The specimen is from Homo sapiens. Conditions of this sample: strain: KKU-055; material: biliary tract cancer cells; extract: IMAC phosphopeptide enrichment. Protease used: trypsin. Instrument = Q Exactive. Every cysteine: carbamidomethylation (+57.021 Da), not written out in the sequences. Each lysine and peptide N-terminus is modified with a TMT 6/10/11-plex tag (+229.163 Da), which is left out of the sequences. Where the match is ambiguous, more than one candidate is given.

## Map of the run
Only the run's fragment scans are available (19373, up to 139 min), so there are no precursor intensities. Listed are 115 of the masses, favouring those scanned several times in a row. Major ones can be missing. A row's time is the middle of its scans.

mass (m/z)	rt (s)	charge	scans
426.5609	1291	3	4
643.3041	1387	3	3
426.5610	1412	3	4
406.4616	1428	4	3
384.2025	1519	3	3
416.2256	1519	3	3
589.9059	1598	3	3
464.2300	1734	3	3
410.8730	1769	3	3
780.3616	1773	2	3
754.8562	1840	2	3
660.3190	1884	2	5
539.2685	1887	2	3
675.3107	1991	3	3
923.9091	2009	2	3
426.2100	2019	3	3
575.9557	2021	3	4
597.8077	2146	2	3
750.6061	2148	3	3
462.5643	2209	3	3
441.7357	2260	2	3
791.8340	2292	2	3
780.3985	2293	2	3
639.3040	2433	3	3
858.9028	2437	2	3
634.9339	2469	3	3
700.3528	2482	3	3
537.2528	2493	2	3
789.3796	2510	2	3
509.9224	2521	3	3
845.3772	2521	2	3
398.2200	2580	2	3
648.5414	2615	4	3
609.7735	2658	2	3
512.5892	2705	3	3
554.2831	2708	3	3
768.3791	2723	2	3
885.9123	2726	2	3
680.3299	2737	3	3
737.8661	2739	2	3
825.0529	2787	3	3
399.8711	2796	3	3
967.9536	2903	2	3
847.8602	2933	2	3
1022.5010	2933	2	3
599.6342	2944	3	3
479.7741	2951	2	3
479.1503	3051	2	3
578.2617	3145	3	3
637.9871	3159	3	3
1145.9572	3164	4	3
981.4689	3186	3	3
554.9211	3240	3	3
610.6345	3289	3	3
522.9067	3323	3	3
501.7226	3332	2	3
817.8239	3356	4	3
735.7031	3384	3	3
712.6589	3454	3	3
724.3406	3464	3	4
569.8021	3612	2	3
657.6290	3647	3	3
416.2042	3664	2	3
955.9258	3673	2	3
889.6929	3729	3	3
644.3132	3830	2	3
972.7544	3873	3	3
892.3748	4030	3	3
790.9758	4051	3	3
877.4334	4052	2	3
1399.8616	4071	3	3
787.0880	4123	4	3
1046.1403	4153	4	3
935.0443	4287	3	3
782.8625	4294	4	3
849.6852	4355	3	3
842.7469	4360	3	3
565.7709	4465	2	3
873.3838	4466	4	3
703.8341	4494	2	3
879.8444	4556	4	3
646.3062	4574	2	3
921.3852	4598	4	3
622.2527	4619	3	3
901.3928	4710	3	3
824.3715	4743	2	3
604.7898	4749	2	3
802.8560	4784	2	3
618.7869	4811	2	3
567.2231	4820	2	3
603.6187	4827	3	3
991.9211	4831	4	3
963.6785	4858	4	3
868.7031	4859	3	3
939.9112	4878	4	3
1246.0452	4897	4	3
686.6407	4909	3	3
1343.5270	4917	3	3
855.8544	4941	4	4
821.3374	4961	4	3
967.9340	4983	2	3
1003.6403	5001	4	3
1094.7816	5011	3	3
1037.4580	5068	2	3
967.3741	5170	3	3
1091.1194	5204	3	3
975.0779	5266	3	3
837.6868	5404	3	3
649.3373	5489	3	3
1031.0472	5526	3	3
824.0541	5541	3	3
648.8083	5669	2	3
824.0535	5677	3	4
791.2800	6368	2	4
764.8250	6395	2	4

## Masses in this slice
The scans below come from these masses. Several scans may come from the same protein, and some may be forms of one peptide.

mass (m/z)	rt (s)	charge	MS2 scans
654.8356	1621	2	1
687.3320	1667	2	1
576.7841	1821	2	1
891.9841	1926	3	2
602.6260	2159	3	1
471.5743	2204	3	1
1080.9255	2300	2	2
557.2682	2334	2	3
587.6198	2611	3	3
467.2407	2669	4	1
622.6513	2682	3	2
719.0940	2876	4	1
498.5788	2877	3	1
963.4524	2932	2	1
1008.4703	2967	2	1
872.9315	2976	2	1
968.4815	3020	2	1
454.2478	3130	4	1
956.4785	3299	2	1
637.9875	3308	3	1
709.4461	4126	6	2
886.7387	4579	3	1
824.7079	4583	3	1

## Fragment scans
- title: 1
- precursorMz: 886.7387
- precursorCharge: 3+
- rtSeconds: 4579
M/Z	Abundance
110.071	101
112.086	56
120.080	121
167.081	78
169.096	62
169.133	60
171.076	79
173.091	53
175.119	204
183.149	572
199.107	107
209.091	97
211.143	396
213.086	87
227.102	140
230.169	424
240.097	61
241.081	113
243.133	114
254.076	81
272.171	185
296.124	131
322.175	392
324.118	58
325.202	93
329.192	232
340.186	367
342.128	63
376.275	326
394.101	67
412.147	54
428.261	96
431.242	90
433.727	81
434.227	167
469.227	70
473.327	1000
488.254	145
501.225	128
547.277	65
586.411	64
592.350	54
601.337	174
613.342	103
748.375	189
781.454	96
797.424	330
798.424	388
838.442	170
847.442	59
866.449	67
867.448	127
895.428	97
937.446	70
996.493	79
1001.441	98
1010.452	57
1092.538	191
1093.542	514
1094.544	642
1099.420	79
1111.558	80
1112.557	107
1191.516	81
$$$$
Rank 1: EELM(ox)S(ph)S(ph)DLEETAGSTSIPK (outside chance) or EELM(ox)S(ph)SDLEETAGS(ph)TSIPK (outside chance) or EELM(ox)SS(ph)DLEETAGS(ph)TSIPK (outside chance) or EELM(ox)S(ph)SDLEETAGST(ph)SIPK (outside chance)
Fragment ions (best match): whole tag = 230.169, y1 = 376.275, y2 = 473.327, b2 = 488.254, y3 = 586.411, b3 = 601.337, b4 = 748.375, b7-H3PO4 = 1099.420

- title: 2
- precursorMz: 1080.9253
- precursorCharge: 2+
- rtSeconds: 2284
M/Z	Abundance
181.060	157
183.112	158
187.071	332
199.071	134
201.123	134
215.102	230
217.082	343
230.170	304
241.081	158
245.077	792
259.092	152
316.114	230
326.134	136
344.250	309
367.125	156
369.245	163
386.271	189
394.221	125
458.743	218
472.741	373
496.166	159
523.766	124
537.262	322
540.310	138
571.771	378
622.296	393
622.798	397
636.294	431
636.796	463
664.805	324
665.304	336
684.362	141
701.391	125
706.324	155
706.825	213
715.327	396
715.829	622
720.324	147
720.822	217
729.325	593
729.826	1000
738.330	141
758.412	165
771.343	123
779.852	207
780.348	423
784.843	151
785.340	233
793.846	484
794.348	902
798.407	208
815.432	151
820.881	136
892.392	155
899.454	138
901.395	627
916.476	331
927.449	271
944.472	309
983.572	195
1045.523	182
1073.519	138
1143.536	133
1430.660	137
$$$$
Rank 1: RGGGSGGGEES(ph)EGEEVDED (secure)
Fragment ions: whole tag = 230.170, y2-H2O = 245.077, int(GEE) = 316.114, b1 = 386.271, b9 2+ = 472.741, b10 2+ = 537.262, b4-NH3 = 540.310, b11-H3PO4 2+ = 571.771, b12-H3PO4 2+ = 636.294, b12-H3PO4 2+ isotope = 636.796, b13-H3PO4 2+ = 664.805, b13-H3PO4 2+ isotope = 665.304, b6-NH3 = 684.362, b6 = 701.391, b14-H3PO4 2+ = 729.325, b14-H3PO4 2+ isotope = 729.826, b7 = 758.412, b15-H3PO4 2+ = 793.846, b15-H3PO4 2+ isotope = 794.348, b8-NH3 = 798.407, b8 = 815.432, a9 = 916.476, b9-NH3 = 927.449, b9 = 944.472, a10 = 1045.523, b10 = 1073.519

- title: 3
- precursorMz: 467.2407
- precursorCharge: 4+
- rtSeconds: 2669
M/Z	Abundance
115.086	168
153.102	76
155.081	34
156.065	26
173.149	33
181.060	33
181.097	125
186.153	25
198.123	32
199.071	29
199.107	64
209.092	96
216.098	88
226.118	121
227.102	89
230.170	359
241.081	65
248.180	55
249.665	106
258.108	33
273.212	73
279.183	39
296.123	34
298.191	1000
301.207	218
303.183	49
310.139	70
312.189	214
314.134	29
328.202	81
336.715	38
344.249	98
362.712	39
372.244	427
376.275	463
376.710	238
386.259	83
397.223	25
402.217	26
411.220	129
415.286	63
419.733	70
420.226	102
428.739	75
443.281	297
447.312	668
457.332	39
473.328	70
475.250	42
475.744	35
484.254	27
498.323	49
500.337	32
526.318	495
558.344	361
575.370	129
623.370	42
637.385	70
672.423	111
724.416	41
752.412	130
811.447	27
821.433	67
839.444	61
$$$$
Rank 1: AAAT(ph)PESQEPQAK (secure)
Fragment ions: int(PQ-CO) = 198.123, int(PE-CO) = 199.107, int(PE-H2O) = 209.092, int(SQ) = 216.098, int(PQ) = 226.118, int(PE) = 227.102, whole tag = 230.170, int(QE) = 258.108, a1 = 273.212, int(PES-H2O) = 296.123, b1 = 301.207, int(PES) = 314.134, y4-NH3 2+ = 328.202, y4 2+ = 336.715, a2 = 344.249, b2 = 372.244, y1 = 376.275, a3 = 415.286, b3 = 443.281, y2 = 447.312, b4-H3PO4 = 526.318, y3-NH3 = 558.344, y3 = 575.370, b5-H3PO4 = 623.370, y4 = 672.423, b6-H3PO4 = 752.412, b7-H3PO4 = 839.444

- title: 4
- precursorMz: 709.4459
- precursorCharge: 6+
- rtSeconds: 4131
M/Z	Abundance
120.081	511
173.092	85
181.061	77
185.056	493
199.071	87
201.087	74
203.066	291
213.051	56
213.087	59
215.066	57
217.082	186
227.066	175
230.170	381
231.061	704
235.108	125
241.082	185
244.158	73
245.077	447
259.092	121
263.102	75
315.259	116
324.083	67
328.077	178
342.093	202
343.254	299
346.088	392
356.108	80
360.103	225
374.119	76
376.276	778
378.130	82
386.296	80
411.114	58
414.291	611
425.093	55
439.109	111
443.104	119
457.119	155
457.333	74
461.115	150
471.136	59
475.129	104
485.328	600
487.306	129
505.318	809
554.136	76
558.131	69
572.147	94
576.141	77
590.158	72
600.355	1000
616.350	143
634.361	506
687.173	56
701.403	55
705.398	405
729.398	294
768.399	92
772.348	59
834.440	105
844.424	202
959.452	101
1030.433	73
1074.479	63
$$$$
Rank 1: none found

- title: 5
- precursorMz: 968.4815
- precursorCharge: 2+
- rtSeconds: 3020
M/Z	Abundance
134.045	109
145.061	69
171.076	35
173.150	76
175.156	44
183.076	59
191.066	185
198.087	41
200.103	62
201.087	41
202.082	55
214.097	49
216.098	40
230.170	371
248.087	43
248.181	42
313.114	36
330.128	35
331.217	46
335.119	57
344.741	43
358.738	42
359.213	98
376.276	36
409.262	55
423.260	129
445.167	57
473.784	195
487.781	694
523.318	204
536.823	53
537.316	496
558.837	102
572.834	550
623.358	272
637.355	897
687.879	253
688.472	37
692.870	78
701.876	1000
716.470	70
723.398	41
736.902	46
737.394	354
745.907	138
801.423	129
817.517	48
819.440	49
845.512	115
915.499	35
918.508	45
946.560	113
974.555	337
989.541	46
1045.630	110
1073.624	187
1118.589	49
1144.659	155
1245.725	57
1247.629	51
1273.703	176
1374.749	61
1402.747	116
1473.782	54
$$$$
Rank 1: EKEEVAEEAQSGGD (secure)
Fragment ions: y1 = 134.045, int(SG) = 145.061, int(AE-H2O) = 183.076, y2 = 191.066, int(QS-H2O) = 198.087, int(AQ) = 200.103, int(AE) = 201.087, int(SGG) = 202.082, int(QS) = 216.098, whole tag = 230.170, y3 = 248.087, int(AEE) = 330.128, a1 = 331.217, y4 = 335.119, b1 = 359.213, y5-H2O = 445.167, b7 2+ = 637.355, a2 = 688.472, b8-H2O 2+ = 692.870, b8 2+ = 701.876, b2 = 716.470, b9 2+ = 737.394, b10 2+ = 801.423, a3 = 817.517, b3 = 845.512, a4 = 946.560, b4 = 974.555, a5 = 1045.630, b5 = 1073.624, b6 = 1144.659, b7 = 1273.703, a8 = 1374.749, b8 = 1402.747, b9 = 1473.782

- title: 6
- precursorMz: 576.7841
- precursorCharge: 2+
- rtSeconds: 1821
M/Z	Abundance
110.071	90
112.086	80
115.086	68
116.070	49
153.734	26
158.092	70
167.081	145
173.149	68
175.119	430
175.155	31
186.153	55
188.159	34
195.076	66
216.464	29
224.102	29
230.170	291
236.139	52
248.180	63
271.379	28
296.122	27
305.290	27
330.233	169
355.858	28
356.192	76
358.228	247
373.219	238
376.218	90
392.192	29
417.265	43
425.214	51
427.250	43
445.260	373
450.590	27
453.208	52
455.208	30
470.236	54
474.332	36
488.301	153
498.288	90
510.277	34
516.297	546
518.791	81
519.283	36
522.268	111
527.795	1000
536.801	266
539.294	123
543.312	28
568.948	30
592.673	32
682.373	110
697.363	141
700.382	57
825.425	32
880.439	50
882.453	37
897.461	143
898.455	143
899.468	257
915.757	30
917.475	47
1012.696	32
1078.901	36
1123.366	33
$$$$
Rank 1: QSAPS(ph)PTR (secure)
Fragment ions: immonium R-NH3 = 112.086, y1-NH3 = 158.092, y1 = 175.119, whole tag = 230.170, a1 = 330.233, y3-NH3 = 356.192, b1 = 358.228, y3 = 373.219, a2 = 417.265, b2-H2O = 427.250, b2 = 445.260, a3 = 488.301, b3-H2O = 498.288, b3 = 516.297, prec-H3PO4 2+ = 527.795, y5-H3PO4 = 539.294, b5-H3PO4 = 682.373, y7-H3PO4 = 697.363

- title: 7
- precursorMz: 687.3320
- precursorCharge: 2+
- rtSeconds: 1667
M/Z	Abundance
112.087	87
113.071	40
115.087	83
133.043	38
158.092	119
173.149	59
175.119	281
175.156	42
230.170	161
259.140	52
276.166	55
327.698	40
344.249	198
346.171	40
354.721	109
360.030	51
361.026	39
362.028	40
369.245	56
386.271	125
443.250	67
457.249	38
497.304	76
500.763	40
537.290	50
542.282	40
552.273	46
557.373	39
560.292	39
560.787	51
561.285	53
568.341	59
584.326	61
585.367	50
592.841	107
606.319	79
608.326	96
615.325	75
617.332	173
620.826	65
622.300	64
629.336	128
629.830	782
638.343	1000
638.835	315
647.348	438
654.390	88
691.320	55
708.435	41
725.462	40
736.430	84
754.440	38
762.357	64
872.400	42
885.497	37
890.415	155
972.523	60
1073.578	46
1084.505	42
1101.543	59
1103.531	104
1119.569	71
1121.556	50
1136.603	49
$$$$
Rank 1: RQAS(ph)VCSTR (secure)
Fragment ions: immonium R-NH3 = 112.087, immonium C(cam) = 133.043, y1-NH3 = 158.092, y1 = 175.119, whole tag = 230.170, y2-NH3 = 259.140, y2 = 276.166, b4-H3PO4 2+ = 327.698, y3-NH3 = 346.171, b1 = 386.271, b6-H3PO4 2+ = 457.249, b2-NH3 = 497.304, b7-H3PO4 2+ = 500.763, a3 = 557.373, b3-NH3 = 568.341, b3 = 585.367, y5 = 622.300, prec-H3PO4 2+ = 638.343, b4-H3PO4 = 654.390, y6-H3PO4 = 691.320, y7-H3PO4 = 762.357, y8-H3PO4 = 890.415

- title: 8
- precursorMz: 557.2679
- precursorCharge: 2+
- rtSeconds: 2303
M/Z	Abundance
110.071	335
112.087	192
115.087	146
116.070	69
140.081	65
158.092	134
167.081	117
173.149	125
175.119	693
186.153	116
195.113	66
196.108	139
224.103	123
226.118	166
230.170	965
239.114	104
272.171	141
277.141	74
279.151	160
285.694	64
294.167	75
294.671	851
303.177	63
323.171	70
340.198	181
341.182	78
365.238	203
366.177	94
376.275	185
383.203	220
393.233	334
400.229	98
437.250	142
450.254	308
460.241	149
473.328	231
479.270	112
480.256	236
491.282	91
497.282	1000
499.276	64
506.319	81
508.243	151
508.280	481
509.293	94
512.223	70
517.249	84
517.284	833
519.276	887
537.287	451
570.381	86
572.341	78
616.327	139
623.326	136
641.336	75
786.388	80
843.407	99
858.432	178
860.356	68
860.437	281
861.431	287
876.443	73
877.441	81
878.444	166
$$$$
Rank 1: YGS(ph)PPQR (secure)
Fragment ions: immonium R-NH3 = 112.087, y1-NH3 = 158.092, y1 = 175.119, whole tag = 230.170, y2 = 303.177, int(PPQ) = 323.171, a1 = 365.238, y3-NH3 = 383.203, b1 = 393.233, y3 = 400.229, b2 = 450.254, y4-H2O = 479.270, y4-NH3 = 480.256, y4 = 497.282, prec-H3PO4 2+ = 508.280, b3-H3PO4 = 519.276, b4-H3PO4 = 616.327, y6-H3PO4 = 623.326

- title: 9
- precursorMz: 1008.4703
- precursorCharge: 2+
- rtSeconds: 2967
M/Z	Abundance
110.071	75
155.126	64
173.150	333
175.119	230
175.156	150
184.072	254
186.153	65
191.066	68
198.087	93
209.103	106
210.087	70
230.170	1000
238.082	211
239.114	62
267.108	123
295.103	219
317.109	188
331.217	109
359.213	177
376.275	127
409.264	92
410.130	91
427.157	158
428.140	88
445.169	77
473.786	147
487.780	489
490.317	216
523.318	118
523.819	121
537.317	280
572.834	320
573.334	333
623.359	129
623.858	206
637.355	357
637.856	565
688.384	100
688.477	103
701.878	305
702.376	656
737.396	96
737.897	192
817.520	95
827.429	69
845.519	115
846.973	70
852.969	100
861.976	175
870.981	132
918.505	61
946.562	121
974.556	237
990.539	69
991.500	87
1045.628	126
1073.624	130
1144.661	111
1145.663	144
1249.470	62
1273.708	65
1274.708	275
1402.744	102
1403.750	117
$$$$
Relative to scan 5, this peptide measures about 79.98 Da heavier. Recurring here: that scan's b5, b6, b7, b7 2+, b8, b8 2+, b9 2+ and y2.
Rank 1: EKEEVAEEAQS(ph)GGD (probable)
Fragment ions: y2 = 191.066, whole tag = 230.170, y4-H3PO4 = 317.109, a1 = 331.217, b1 = 359.213, y5-H3PO4 = 445.169, b7 2+ = 637.355, a2 = 688.477, b8 2+ = 701.878, b9 2+ = 737.396, a3 = 817.520, b3 = 845.519, a4 = 946.562, b4 = 974.556, a5 = 1045.628, b5 = 1073.624, b6 = 1144.661, b6 isotope = 1145.663, b7 = 1273.708, b8 = 1402.744, b8 isotope = 1403.750

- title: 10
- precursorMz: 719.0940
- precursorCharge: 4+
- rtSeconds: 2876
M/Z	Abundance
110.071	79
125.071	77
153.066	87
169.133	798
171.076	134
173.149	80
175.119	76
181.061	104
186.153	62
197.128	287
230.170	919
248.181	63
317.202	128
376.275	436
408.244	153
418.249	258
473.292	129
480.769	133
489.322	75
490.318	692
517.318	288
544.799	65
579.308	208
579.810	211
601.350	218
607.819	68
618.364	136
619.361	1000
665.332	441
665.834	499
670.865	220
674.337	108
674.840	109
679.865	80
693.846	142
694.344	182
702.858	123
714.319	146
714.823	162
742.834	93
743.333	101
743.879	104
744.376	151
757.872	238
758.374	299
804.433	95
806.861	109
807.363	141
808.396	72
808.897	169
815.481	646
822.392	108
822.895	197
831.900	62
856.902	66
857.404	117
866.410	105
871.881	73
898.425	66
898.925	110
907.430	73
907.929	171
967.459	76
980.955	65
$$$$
Rank 1: STVTGERQS(ph)GDGQESTEPVENK (secure)
Fragment ions: int(PV-CO) = 169.133, int(PV) = 197.128, whole tag = 230.170, b1 = 317.202, y1 = 376.275, y5 2+ = 408.244, b2 = 418.249, y2-NH3 = 473.292, b7 2+ = 480.769, a3 = 489.322, y2 = 490.318, b3 = 517.318, b8 2+ = 544.799, b9-H3PO4 2+ = 579.308, b9-H3PO4 2+ isotope = 579.810, y3-H2O = 601.350, b10-H3PO4 2+ = 607.819, b4 = 618.364, y3 = 619.361, b11-H3PO4 2+ = 665.332, b11-H3PO4 2+ isotope = 665.834, b12-H3PO4 2+ = 693.846, b12-H3PO4 2+ isotope = 694.344, b11 2+ = 714.319, b11 2+ isotope = 714.823, b12 2+ = 742.834, b12 2+ isotope = 743.333, b13-H3PO4 2+ = 757.872, b13-H3PO4 2+ isotope = 758.374, b6 = 804.433, b13 2+ = 806.861, b13 2+ isotope = 807.363, y5 = 815.481, b14-H3PO4 2+ = 822.392, b14-H3PO4 2+ isotope = 822.895, b17-H3PO4 2+ = 980.955

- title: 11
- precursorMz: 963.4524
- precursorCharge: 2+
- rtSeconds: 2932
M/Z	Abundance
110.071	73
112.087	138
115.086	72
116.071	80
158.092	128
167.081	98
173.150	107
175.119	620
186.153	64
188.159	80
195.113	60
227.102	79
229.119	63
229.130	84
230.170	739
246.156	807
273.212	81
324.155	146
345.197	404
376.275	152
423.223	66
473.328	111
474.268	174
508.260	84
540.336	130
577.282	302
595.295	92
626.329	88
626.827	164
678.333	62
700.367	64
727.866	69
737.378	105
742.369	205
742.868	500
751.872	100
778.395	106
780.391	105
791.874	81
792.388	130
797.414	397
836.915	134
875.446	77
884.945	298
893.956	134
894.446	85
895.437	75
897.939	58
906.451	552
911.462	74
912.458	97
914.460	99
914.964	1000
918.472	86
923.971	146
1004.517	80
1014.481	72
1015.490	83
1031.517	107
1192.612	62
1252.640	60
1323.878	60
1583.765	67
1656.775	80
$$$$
Rank 1: DYS(ph)PSRNPPEVEAR (favoured) or DYSPS(ph)RNPPEVEAR (outside chance)
Fragment ions (best match): immonium R-NH3 = 112.087, y1-NH3 = 158.092, y1 = 175.119, y2-NH3 = 229.130, whole tag = 230.170, y2 = 246.156, int(PPE) = 324.155, b1 = 345.197, int(PPEV) = 423.223, y4 = 474.268, b2 = 508.260, b3-H3PO4 = 577.282, y11 2+ = 626.329, y6 = 700.367, y13-H3PO4 2+ = 742.369, y7-NH3 = 780.391, y7 = 797.414, y8 = 911.462, prec-H3PO4 2+ = 914.460, b7-H3PO4 = 1031.517

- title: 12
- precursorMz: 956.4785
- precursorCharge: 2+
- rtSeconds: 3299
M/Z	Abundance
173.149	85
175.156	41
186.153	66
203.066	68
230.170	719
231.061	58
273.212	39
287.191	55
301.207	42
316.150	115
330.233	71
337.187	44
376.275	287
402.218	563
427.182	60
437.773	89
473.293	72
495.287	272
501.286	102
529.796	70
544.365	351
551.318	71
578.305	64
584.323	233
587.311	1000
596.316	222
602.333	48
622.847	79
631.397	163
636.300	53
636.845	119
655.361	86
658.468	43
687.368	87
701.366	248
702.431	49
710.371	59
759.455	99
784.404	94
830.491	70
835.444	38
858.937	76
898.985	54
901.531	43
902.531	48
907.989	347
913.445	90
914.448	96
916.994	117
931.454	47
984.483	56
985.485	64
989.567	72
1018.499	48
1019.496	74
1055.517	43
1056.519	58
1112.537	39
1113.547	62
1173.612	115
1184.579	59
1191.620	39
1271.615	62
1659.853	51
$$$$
Rank 1: GDVT(ph)AEEAAGASPAK (secure)
Fragment ions: whole tag = 230.170, b1 = 287.191, y1 = 376.275, b2 = 402.218, a3 = 473.293, b3 = 501.286, y3 = 544.365, b4-H3PO4 = 584.323, y4 = 631.397, b5-H3PO4 = 655.361, y5 = 702.431, y6 = 759.455, b6-H3PO4 = 784.404, y7 = 830.491, y8 = 901.531, y8 isotope = 902.531, b7-H3PO4 = 913.445, b7-H3PO4 isotope = 914.448, b8-H3PO4 = 984.483, b8-H3PO4 isotope = 985.485, b9-H3PO4 = 1055.517, b9-H3PO4 isotope = 1056.519, b10-H3PO4 = 1112.537

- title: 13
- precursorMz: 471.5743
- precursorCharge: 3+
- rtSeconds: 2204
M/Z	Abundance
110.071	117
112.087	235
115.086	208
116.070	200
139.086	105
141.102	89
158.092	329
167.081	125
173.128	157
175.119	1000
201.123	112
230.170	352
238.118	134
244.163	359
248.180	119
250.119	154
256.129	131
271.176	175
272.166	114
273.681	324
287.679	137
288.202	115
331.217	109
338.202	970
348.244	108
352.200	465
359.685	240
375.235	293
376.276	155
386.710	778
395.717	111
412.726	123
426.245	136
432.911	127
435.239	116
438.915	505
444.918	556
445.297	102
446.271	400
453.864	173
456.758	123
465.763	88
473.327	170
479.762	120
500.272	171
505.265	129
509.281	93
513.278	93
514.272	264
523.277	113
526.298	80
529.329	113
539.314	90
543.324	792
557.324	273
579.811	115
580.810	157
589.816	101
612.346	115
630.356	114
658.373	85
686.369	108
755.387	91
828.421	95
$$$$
Rank 1: TRSES(ph)PASLR (secure)
Fragment ions: immonium R-NH3 = 112.087, y1-NH3 = 158.092, int(SL-CO) = 173.128, y1 = 175.119, int(SL) = 201.123, whole tag = 230.170, int(PAS-H2O) = 238.118, b2 2+ = 244.163, int(PAS) = 256.129, y2-NH3 = 271.176, y5 2+ = 272.166, b3 2+ = 287.679, y2 = 288.202, b1 = 331.217, b4 2+ = 352.200, y3 = 375.235, b5-H3PO4 2+ = 386.710, b6-H3PO4 2+ = 435.239, prec-H3PO4 3+ = 438.915, y4 = 446.271, b8-H3PO4 2+ = 514.272, y5-NH3 = 526.298, y5 = 543.324, b3-NH3 = 557.324, y6-H3PO4 = 612.346, b4-NH3 = 686.369, y8-H3PO4 = 828.421

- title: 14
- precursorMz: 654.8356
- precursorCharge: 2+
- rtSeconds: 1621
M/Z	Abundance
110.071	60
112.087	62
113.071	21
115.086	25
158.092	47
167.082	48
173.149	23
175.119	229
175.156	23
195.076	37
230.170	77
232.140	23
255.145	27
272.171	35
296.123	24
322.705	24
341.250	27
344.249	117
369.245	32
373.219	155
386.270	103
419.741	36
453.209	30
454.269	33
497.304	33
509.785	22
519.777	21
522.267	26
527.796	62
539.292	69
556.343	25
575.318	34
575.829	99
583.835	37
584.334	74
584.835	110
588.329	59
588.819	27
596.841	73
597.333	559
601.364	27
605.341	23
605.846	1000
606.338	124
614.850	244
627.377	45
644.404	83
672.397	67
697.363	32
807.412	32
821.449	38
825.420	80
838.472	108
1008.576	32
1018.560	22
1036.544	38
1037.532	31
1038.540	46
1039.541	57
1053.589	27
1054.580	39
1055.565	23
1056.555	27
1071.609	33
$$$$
Relative to scan 6, this peptide measures about 156.10 Da heavier. Recurring here: that scan's y1 and y3. Moved by the same mass: scan 6's b2 to 601.364 (b3 here), b3 to 672.397 (b4 here).
Rank 1: RQSAPS(ph)PTR (secure)
Fragment ions: immonium R-NH3 = 112.087, y1-NH3 = 158.092, y1 = 175.119, whole tag = 230.170, y3 = 373.219, b1 = 386.270, b6-H3PO4 2+ = 419.741, b2-NH3 = 497.304, y5-H3PO4 = 539.292, b3-NH3 = 584.334, b3 = 601.364, prec-H3PO4 2+ = 605.846, a4 = 644.404, b4 = 672.397, y7-H3PO4 = 697.363, y8-H3PO4 = 825.420, b6-H3PO4 = 838.472

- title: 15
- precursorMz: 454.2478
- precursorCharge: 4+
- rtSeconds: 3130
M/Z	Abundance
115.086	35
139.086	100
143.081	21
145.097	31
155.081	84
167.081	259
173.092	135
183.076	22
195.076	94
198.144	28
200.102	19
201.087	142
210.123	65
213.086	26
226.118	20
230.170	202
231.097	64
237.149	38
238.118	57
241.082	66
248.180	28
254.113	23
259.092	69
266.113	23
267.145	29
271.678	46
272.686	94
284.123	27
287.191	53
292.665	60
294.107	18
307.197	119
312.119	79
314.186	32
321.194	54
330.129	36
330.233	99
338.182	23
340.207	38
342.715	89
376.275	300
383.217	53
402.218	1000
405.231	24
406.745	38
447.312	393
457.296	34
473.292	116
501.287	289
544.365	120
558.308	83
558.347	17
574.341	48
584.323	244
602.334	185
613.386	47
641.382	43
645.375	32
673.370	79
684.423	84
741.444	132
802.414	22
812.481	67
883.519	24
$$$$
Compared with scan 12, the neutral mass is about 97.98 Da lighter. Recurring here: that scan's b1, b2, b3, y1 and y3.
Rank 1: GDVTAEEAAGAS(-h2o)PAK (probable)
Fragment ions: int(AA-CO) = 115.086, int(S(-h2o)P-CO) = 139.086, int(AA) = 143.081, int(TA-CO) = 145.097, int(TA-H2O) = 155.081, int(S(-h2o)P) = 167.081, int(TA) = 173.092, int(AE-H2O) = 183.076, int(AAG) = 200.102, int(AE) = 201.087, whole tag = 230.170, int(EE-CO) = 231.097, int(AS(-h2o)P) = 238.118, int(EE-H2O) = 241.082, int(EE) = 259.092, y3 2+ = 272.686, b1 = 287.191, y4 2+ = 307.197, int(AEE-H2O) = 312.119, int(AEE) = 330.129, y5 2+ = 342.715, y1 = 376.275, b2 = 402.218, y7 2+ = 406.745, y2 = 447.312, a3 = 473.292, b3 = 501.287, y3 = 544.365, a4 = 574.341, b4-H2O = 584.323, b4 = 602.334, y4 = 613.386, a5 = 645.375, b5 = 673.370, y5 = 684.423, y6 = 741.444, b6 = 802.414, y7 = 812.481, y8 = 883.519

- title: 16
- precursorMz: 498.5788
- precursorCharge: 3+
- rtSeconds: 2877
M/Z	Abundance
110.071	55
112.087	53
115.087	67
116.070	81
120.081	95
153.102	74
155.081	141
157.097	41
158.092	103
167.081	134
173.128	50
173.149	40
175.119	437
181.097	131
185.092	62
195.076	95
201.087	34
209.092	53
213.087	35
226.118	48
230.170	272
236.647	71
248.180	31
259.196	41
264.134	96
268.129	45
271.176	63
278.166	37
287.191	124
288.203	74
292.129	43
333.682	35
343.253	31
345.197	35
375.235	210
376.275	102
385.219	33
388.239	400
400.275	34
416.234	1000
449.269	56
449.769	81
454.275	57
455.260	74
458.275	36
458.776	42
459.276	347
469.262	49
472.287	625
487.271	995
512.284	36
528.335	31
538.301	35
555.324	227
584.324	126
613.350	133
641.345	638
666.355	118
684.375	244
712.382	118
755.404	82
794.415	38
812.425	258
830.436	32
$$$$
Rank 1: GEAPGAET(ph)PSLR (secure)
Fragment ions: immonium R-NH3 = 112.087, int(PG) = 155.081, int(PS-CO) = 157.097, y1-NH3 = 158.092, int(PS-H2O) = 167.081, y1 = 175.119, int(PS) = 185.092, int(EA) = 201.087, int(APG) = 226.118, whole tag = 230.170, y4 2+ = 236.647, a1 = 259.196, y2-NH3 = 271.176, y5-H3PO4 2+ = 278.166, b1 = 287.191, y2 = 288.203, y3 = 375.235, a2 = 388.239, b2 = 416.234, y4-H2O = 454.275, y4-NH3 = 455.260, a3 = 459.276, b3-H2O = 469.262, y4 = 472.287, b3 = 487.271, y5-H3PO4 = 555.324, b4 = 584.324, a5 = 613.350, b5 = 641.345, b6 = 712.382, y7-H3PO4 = 755.404, y8-H3PO4 = 812.425

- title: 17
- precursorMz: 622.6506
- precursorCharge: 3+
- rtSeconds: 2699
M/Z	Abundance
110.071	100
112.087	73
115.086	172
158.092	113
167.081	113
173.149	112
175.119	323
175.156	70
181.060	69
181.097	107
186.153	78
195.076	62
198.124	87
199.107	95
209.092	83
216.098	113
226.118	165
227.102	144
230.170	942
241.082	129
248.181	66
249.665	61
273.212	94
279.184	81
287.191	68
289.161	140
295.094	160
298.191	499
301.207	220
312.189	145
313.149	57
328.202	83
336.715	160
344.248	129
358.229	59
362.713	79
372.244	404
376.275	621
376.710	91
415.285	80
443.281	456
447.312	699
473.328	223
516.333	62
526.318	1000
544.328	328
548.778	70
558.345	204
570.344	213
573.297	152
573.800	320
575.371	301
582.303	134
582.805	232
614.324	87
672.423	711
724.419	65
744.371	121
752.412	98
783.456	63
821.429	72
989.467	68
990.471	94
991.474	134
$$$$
Same neutral mass as scan 3, at another charge. The peaks in common include scan 3's b1, b2, b3, y1, y2, y3, y4 and y4 2+.
Rank 1: AAAT(ph)PESQEPQAK (probable) or AAATPES(ph)QEPQAK (outside chance)
Fragment ions (best match): int(PQ-CO) = 198.124, int(PE-CO) = 199.107, int(PE-H2O) = 209.092, int(SQ) = 216.098, int(PQ) = 226.118, int(PE) = 227.102, whole tag = 230.170, a1 = 273.212, b1 = 301.207, y4-NH3 2+ = 328.202, y4 2+ = 336.715, a2 = 344.248, b2 = 372.244, y1 = 376.275, a3 = 415.285, b3 = 443.281, y2 = 447.312, b4-H3PO4 = 526.318, y3-NH3 = 558.345, y3 = 575.371, y4 = 672.423, b6-H3PO4 = 752.412, y5-H2O = 783.456

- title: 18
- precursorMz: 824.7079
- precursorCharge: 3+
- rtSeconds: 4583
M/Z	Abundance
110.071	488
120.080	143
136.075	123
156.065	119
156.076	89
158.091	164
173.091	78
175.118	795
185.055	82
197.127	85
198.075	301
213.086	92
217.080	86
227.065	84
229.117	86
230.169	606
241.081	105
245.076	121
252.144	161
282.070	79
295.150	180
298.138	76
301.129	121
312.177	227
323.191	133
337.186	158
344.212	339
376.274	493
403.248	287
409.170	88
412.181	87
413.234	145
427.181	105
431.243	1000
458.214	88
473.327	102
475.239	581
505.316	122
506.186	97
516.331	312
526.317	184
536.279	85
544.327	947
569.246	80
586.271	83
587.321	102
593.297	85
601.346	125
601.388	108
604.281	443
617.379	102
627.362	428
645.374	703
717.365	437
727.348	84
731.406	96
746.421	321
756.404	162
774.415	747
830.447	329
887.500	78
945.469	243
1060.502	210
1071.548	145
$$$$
Rank 1: NSITEIS(ph)DNEDDLLEYHR (secure)
Fragment ions: immonium H = 110.071, immonium Y = 136.075, y1-NH3 = 158.091, y1 = 175.118, int(ED-CO) = 217.080, int(ED-H2O) = 227.065, int(DL) = 229.117, whole tag = 230.169, int(ED) = 245.076, y2-NH3 = 295.150, int(YH) = 301.129, y2 = 312.177, b1 = 344.212, a2 = 403.248, b2-H2O = 413.234, b2 = 431.243, y3-NH3 = 458.214, y3 = 475.239, a3 = 516.331, b3-H2O = 526.317, b3 = 544.327, y4-H2O = 586.271, y4 = 604.281, a4 = 617.379, b4-H2O = 627.362, b4 = 645.374, y5 = 717.365, a5 = 746.421, b5-H2O = 756.404, b5 = 774.415, y6 = 830.447, b6 = 887.500, y7 = 945.469, y8 = 1060.502, b8-H3PO4 = 1071.548

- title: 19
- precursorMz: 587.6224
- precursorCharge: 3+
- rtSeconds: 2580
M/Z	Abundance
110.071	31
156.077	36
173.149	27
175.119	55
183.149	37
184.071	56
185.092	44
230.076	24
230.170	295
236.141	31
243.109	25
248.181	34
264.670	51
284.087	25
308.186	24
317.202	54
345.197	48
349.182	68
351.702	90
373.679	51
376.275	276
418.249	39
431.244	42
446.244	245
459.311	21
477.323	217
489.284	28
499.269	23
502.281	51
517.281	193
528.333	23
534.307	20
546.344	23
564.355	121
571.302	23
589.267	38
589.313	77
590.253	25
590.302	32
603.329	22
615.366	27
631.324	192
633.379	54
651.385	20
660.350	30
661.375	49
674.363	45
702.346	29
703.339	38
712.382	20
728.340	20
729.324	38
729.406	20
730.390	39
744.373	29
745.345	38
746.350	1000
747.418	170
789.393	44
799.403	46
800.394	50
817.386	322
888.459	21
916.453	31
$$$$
Rank 1: SEANDAVNS(ph)STK (probable) or SEANDAVNSS(ph)TK (outside chance)
Fragment ions (best match): int(ND) = 230.076, whole tag = 230.170, b1 = 317.202, y1 = 376.275, a2 = 418.249, b2 = 446.244, y2-H2O = 459.311, y2 = 477.323, a3 = 489.284, b3-H2O = 499.269, b3 = 517.281, y3-H2O = 546.344, y3 = 564.355, a4 = 603.329, b4 = 631.324, y4-H3PO4 = 633.379, b5-H2O = 728.340, b5-NH3 = 729.324, b5 = 746.350, y5-H3PO4 = 747.418, a6 = 789.393, b6 = 817.386, a7 = 888.459, b7 = 916.453

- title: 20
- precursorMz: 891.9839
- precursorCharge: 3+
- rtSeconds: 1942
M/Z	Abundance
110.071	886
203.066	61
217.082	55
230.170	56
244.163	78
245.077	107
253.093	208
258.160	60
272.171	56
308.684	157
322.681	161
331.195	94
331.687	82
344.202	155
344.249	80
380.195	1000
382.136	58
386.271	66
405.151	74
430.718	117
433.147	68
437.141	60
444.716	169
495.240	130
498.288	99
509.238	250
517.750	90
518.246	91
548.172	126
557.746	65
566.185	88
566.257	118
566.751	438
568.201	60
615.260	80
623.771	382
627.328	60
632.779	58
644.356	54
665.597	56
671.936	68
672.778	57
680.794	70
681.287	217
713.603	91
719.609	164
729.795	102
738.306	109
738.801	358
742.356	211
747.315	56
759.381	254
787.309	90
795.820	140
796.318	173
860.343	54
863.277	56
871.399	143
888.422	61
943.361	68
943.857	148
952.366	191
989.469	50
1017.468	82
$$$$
Rank 1: unidentified

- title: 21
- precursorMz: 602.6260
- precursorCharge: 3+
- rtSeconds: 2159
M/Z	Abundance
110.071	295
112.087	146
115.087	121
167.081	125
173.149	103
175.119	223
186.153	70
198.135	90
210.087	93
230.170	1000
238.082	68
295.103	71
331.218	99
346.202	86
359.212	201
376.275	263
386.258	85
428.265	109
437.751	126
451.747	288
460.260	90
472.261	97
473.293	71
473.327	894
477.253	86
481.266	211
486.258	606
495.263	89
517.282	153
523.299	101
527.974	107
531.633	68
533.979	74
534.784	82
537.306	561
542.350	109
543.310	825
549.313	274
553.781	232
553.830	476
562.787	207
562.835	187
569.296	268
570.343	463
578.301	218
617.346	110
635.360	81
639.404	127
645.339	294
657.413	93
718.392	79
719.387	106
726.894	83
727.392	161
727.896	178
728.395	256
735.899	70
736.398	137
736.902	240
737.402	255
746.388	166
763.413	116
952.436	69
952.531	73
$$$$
Rank 1: ETGQTRS(ph)PS(ph)PK (secure)
Fragment ions: immonium R-NH3 = 112.087, whole tag = 230.170, a1 = 331.218, b1 = 359.212, y1 = 376.275, b6 2+ = 451.747, b2 = 460.260, y2 = 473.327, b7-H3PO4 2+ = 486.258, b3 = 517.282, b8-H3PO4 2+ = 534.784, y3-H3PO4 = 542.350, a4 = 617.346, y4-H3PO4 = 639.404, b4 = 645.339, a5 = 718.392, b5 = 746.388

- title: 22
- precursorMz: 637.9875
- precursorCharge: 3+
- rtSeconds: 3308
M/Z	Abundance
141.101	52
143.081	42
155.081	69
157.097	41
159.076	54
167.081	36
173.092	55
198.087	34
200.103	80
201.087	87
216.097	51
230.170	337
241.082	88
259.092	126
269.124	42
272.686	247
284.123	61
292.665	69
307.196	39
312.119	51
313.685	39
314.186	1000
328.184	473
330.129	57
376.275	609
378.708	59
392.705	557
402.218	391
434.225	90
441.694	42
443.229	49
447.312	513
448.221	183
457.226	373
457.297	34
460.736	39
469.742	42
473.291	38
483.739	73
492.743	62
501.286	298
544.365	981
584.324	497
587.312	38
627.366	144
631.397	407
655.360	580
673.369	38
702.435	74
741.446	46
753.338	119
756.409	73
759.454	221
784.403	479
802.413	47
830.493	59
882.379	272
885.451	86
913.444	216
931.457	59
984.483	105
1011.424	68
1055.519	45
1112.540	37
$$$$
Same neutral mass as scan 12, at another charge and at about the same time. Shared peaks include scan 12's b2, b3, y1, y3, y4, y5, y6 and y7.
Rank 1: GDVT(ph)AEEAAGASPAK (secure)
Fragment ions: int(AA) = 143.081, int(AS) = 159.076, int(AE-CO) = 173.092, int(GAS-H2O) = 198.087, int(AAG) = 200.103, int(AE) = 201.087, int(GAS) = 216.097, whole tag = 230.170, int(EE-H2O) = 241.082, int(EE) = 259.092, y3 2+ = 272.686, y4-H2O 2+ = 307.196, int(AEE-H2O) = 312.119, int(AEE) = 330.129, y1 = 376.275, b2 = 402.218, y2 = 447.312, a3 = 473.291, b3 = 501.286, y3 = 544.365, b4-H3PO4 = 584.324, y4 = 631.397, b5-H3PO4 = 655.360, y5 = 702.435, y6-H2O = 741.446, b5 = 753.338, y6 = 759.454, b6-H3PO4 = 784.403, y7 = 830.493, b6 = 882.379, b7-H3PO4 = 913.444, b8-H3PO4 = 984.483, b7 = 1011.424, b9-H3PO4 = 1055.519, b10-H3PO4 = 1112.540

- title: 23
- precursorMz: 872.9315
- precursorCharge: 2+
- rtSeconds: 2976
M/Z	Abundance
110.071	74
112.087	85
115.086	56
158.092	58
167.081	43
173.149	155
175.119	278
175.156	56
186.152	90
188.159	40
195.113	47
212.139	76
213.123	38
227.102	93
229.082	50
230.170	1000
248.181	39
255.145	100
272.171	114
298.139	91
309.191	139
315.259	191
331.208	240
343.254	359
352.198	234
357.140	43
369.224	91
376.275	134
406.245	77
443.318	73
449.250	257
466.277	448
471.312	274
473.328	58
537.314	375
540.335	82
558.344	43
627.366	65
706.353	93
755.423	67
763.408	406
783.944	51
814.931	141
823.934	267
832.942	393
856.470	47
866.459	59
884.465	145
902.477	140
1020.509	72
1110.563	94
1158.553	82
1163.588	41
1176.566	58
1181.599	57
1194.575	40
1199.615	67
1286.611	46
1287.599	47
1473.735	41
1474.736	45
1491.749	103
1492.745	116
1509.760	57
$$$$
Rank 1: LQSS(ph)QEPEAPPPR (probable)
Fragment ions: immonium R-NH3 = 112.087, y1-NH3 = 158.092, y1 = 175.119, int(PP) = 195.113, int(EP) = 227.102, whole tag = 230.170, y2-NH3 = 255.145, y2 = 272.171, int(PEA) = 298.139, a1 = 315.259, b1 = 343.254, y3-NH3 = 352.198, y3 = 369.224, a2 = 443.318, y4-NH3 = 449.250, y4 = 466.277, b2 = 471.312, y5 = 537.314, b3-H2O = 540.335, b3 = 558.344, b4-H3PO4 = 627.366, b5-H3PO4 = 755.423, y7 = 763.408, prec-H3PO4 2+ = 823.934, b6-H3PO4 = 884.465, y9 = 1020.509, b8-H3PO4 = 1110.563, y11-H3PO4 = 1176.566, b9-H3PO4 = 1181.599

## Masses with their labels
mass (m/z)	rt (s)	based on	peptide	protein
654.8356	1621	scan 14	RQSAPS(ph)PTR	RAPGEF1
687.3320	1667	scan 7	RQAS(ph)VCSTR	BLTP1
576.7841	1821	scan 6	QSAPS(ph)PTR	RAPGEF1
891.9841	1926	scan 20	unlabelled	-
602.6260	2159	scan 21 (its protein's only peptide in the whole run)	ETGQTRS(ph)PS(ph)PK	CWC25 (rests on one peptide)
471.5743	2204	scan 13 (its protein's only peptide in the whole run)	TRSES(ph)PASLR	DNMT3B (rests on one peptide)
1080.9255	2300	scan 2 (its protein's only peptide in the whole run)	RGGGSGGGEES(ph)EGEEVDED	PURB (rests on one peptide)
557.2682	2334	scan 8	YGS(ph)PPQR	CASC3
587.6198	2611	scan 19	SEANDAVNS(ph)STK (site uncertain)	CASC3
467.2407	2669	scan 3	AAAT(ph)PESQEPQAK	MARCKSL1
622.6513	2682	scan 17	AAAT(ph)PESQEPQAK (site uncertain)	MARCKSL1
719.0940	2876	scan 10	STVTGERQS(ph)GDGQESTEPVENK	CASC3
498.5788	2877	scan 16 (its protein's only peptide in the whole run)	GEAPGAET(ph)PSLR	TMUB1 (rests on one peptide)
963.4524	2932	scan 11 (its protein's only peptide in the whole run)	DYS(ph)PSRNPPEVEAR (site uncertain)	FBRSL1 (rests on one peptide)
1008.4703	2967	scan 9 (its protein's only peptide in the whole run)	EKEEVAEEAQS(ph)GGD	SNCG (rests on one peptide)
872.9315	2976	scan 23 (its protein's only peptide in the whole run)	LQSS(ph)QEPEAPPPR	MAGED2 (rests on one peptide)
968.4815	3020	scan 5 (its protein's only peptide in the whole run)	EKEEVAEEAQSGGD	SNCG (rests on one peptide)
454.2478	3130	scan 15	GDVTAEEAAGAS(-h2o)PAK	MARCKSL1
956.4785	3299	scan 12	GDVT(ph)AEEAAGASPAK	MARCKSL1
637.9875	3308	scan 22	GDVT(ph)AEEAAGASPAK	MARCKSL1
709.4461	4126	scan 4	unlabelled	-
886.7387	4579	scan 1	EELM(ox)S(ph)S(ph)DLEETAGSTSIPK (only a guess)	NOP56, if the peptide is right
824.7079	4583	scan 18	NSITEIS(ph)DNEDDLLEYHR	PHLDB1

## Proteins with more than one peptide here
- Scans 3, 12, 15, 17 and 22: 2 peptides of MARCKS-related protein (MARCKSL1, P49006). These scans cover residues 11-25 and 145-157 of its 195 residues.
- Scans 6 and 14: 2 peptides of Rap guanine nucleotide exchange factor 1 (RAPGEF1, Q13905). These scans cover residues 291-299 of its 1077 residues.
- Scans 8, 10 and 19: 3 peptides of Protein CASC3 (CASC3, O15234). These scans cover residues 117-128, 140-161 and 263-269 of its 703 residues.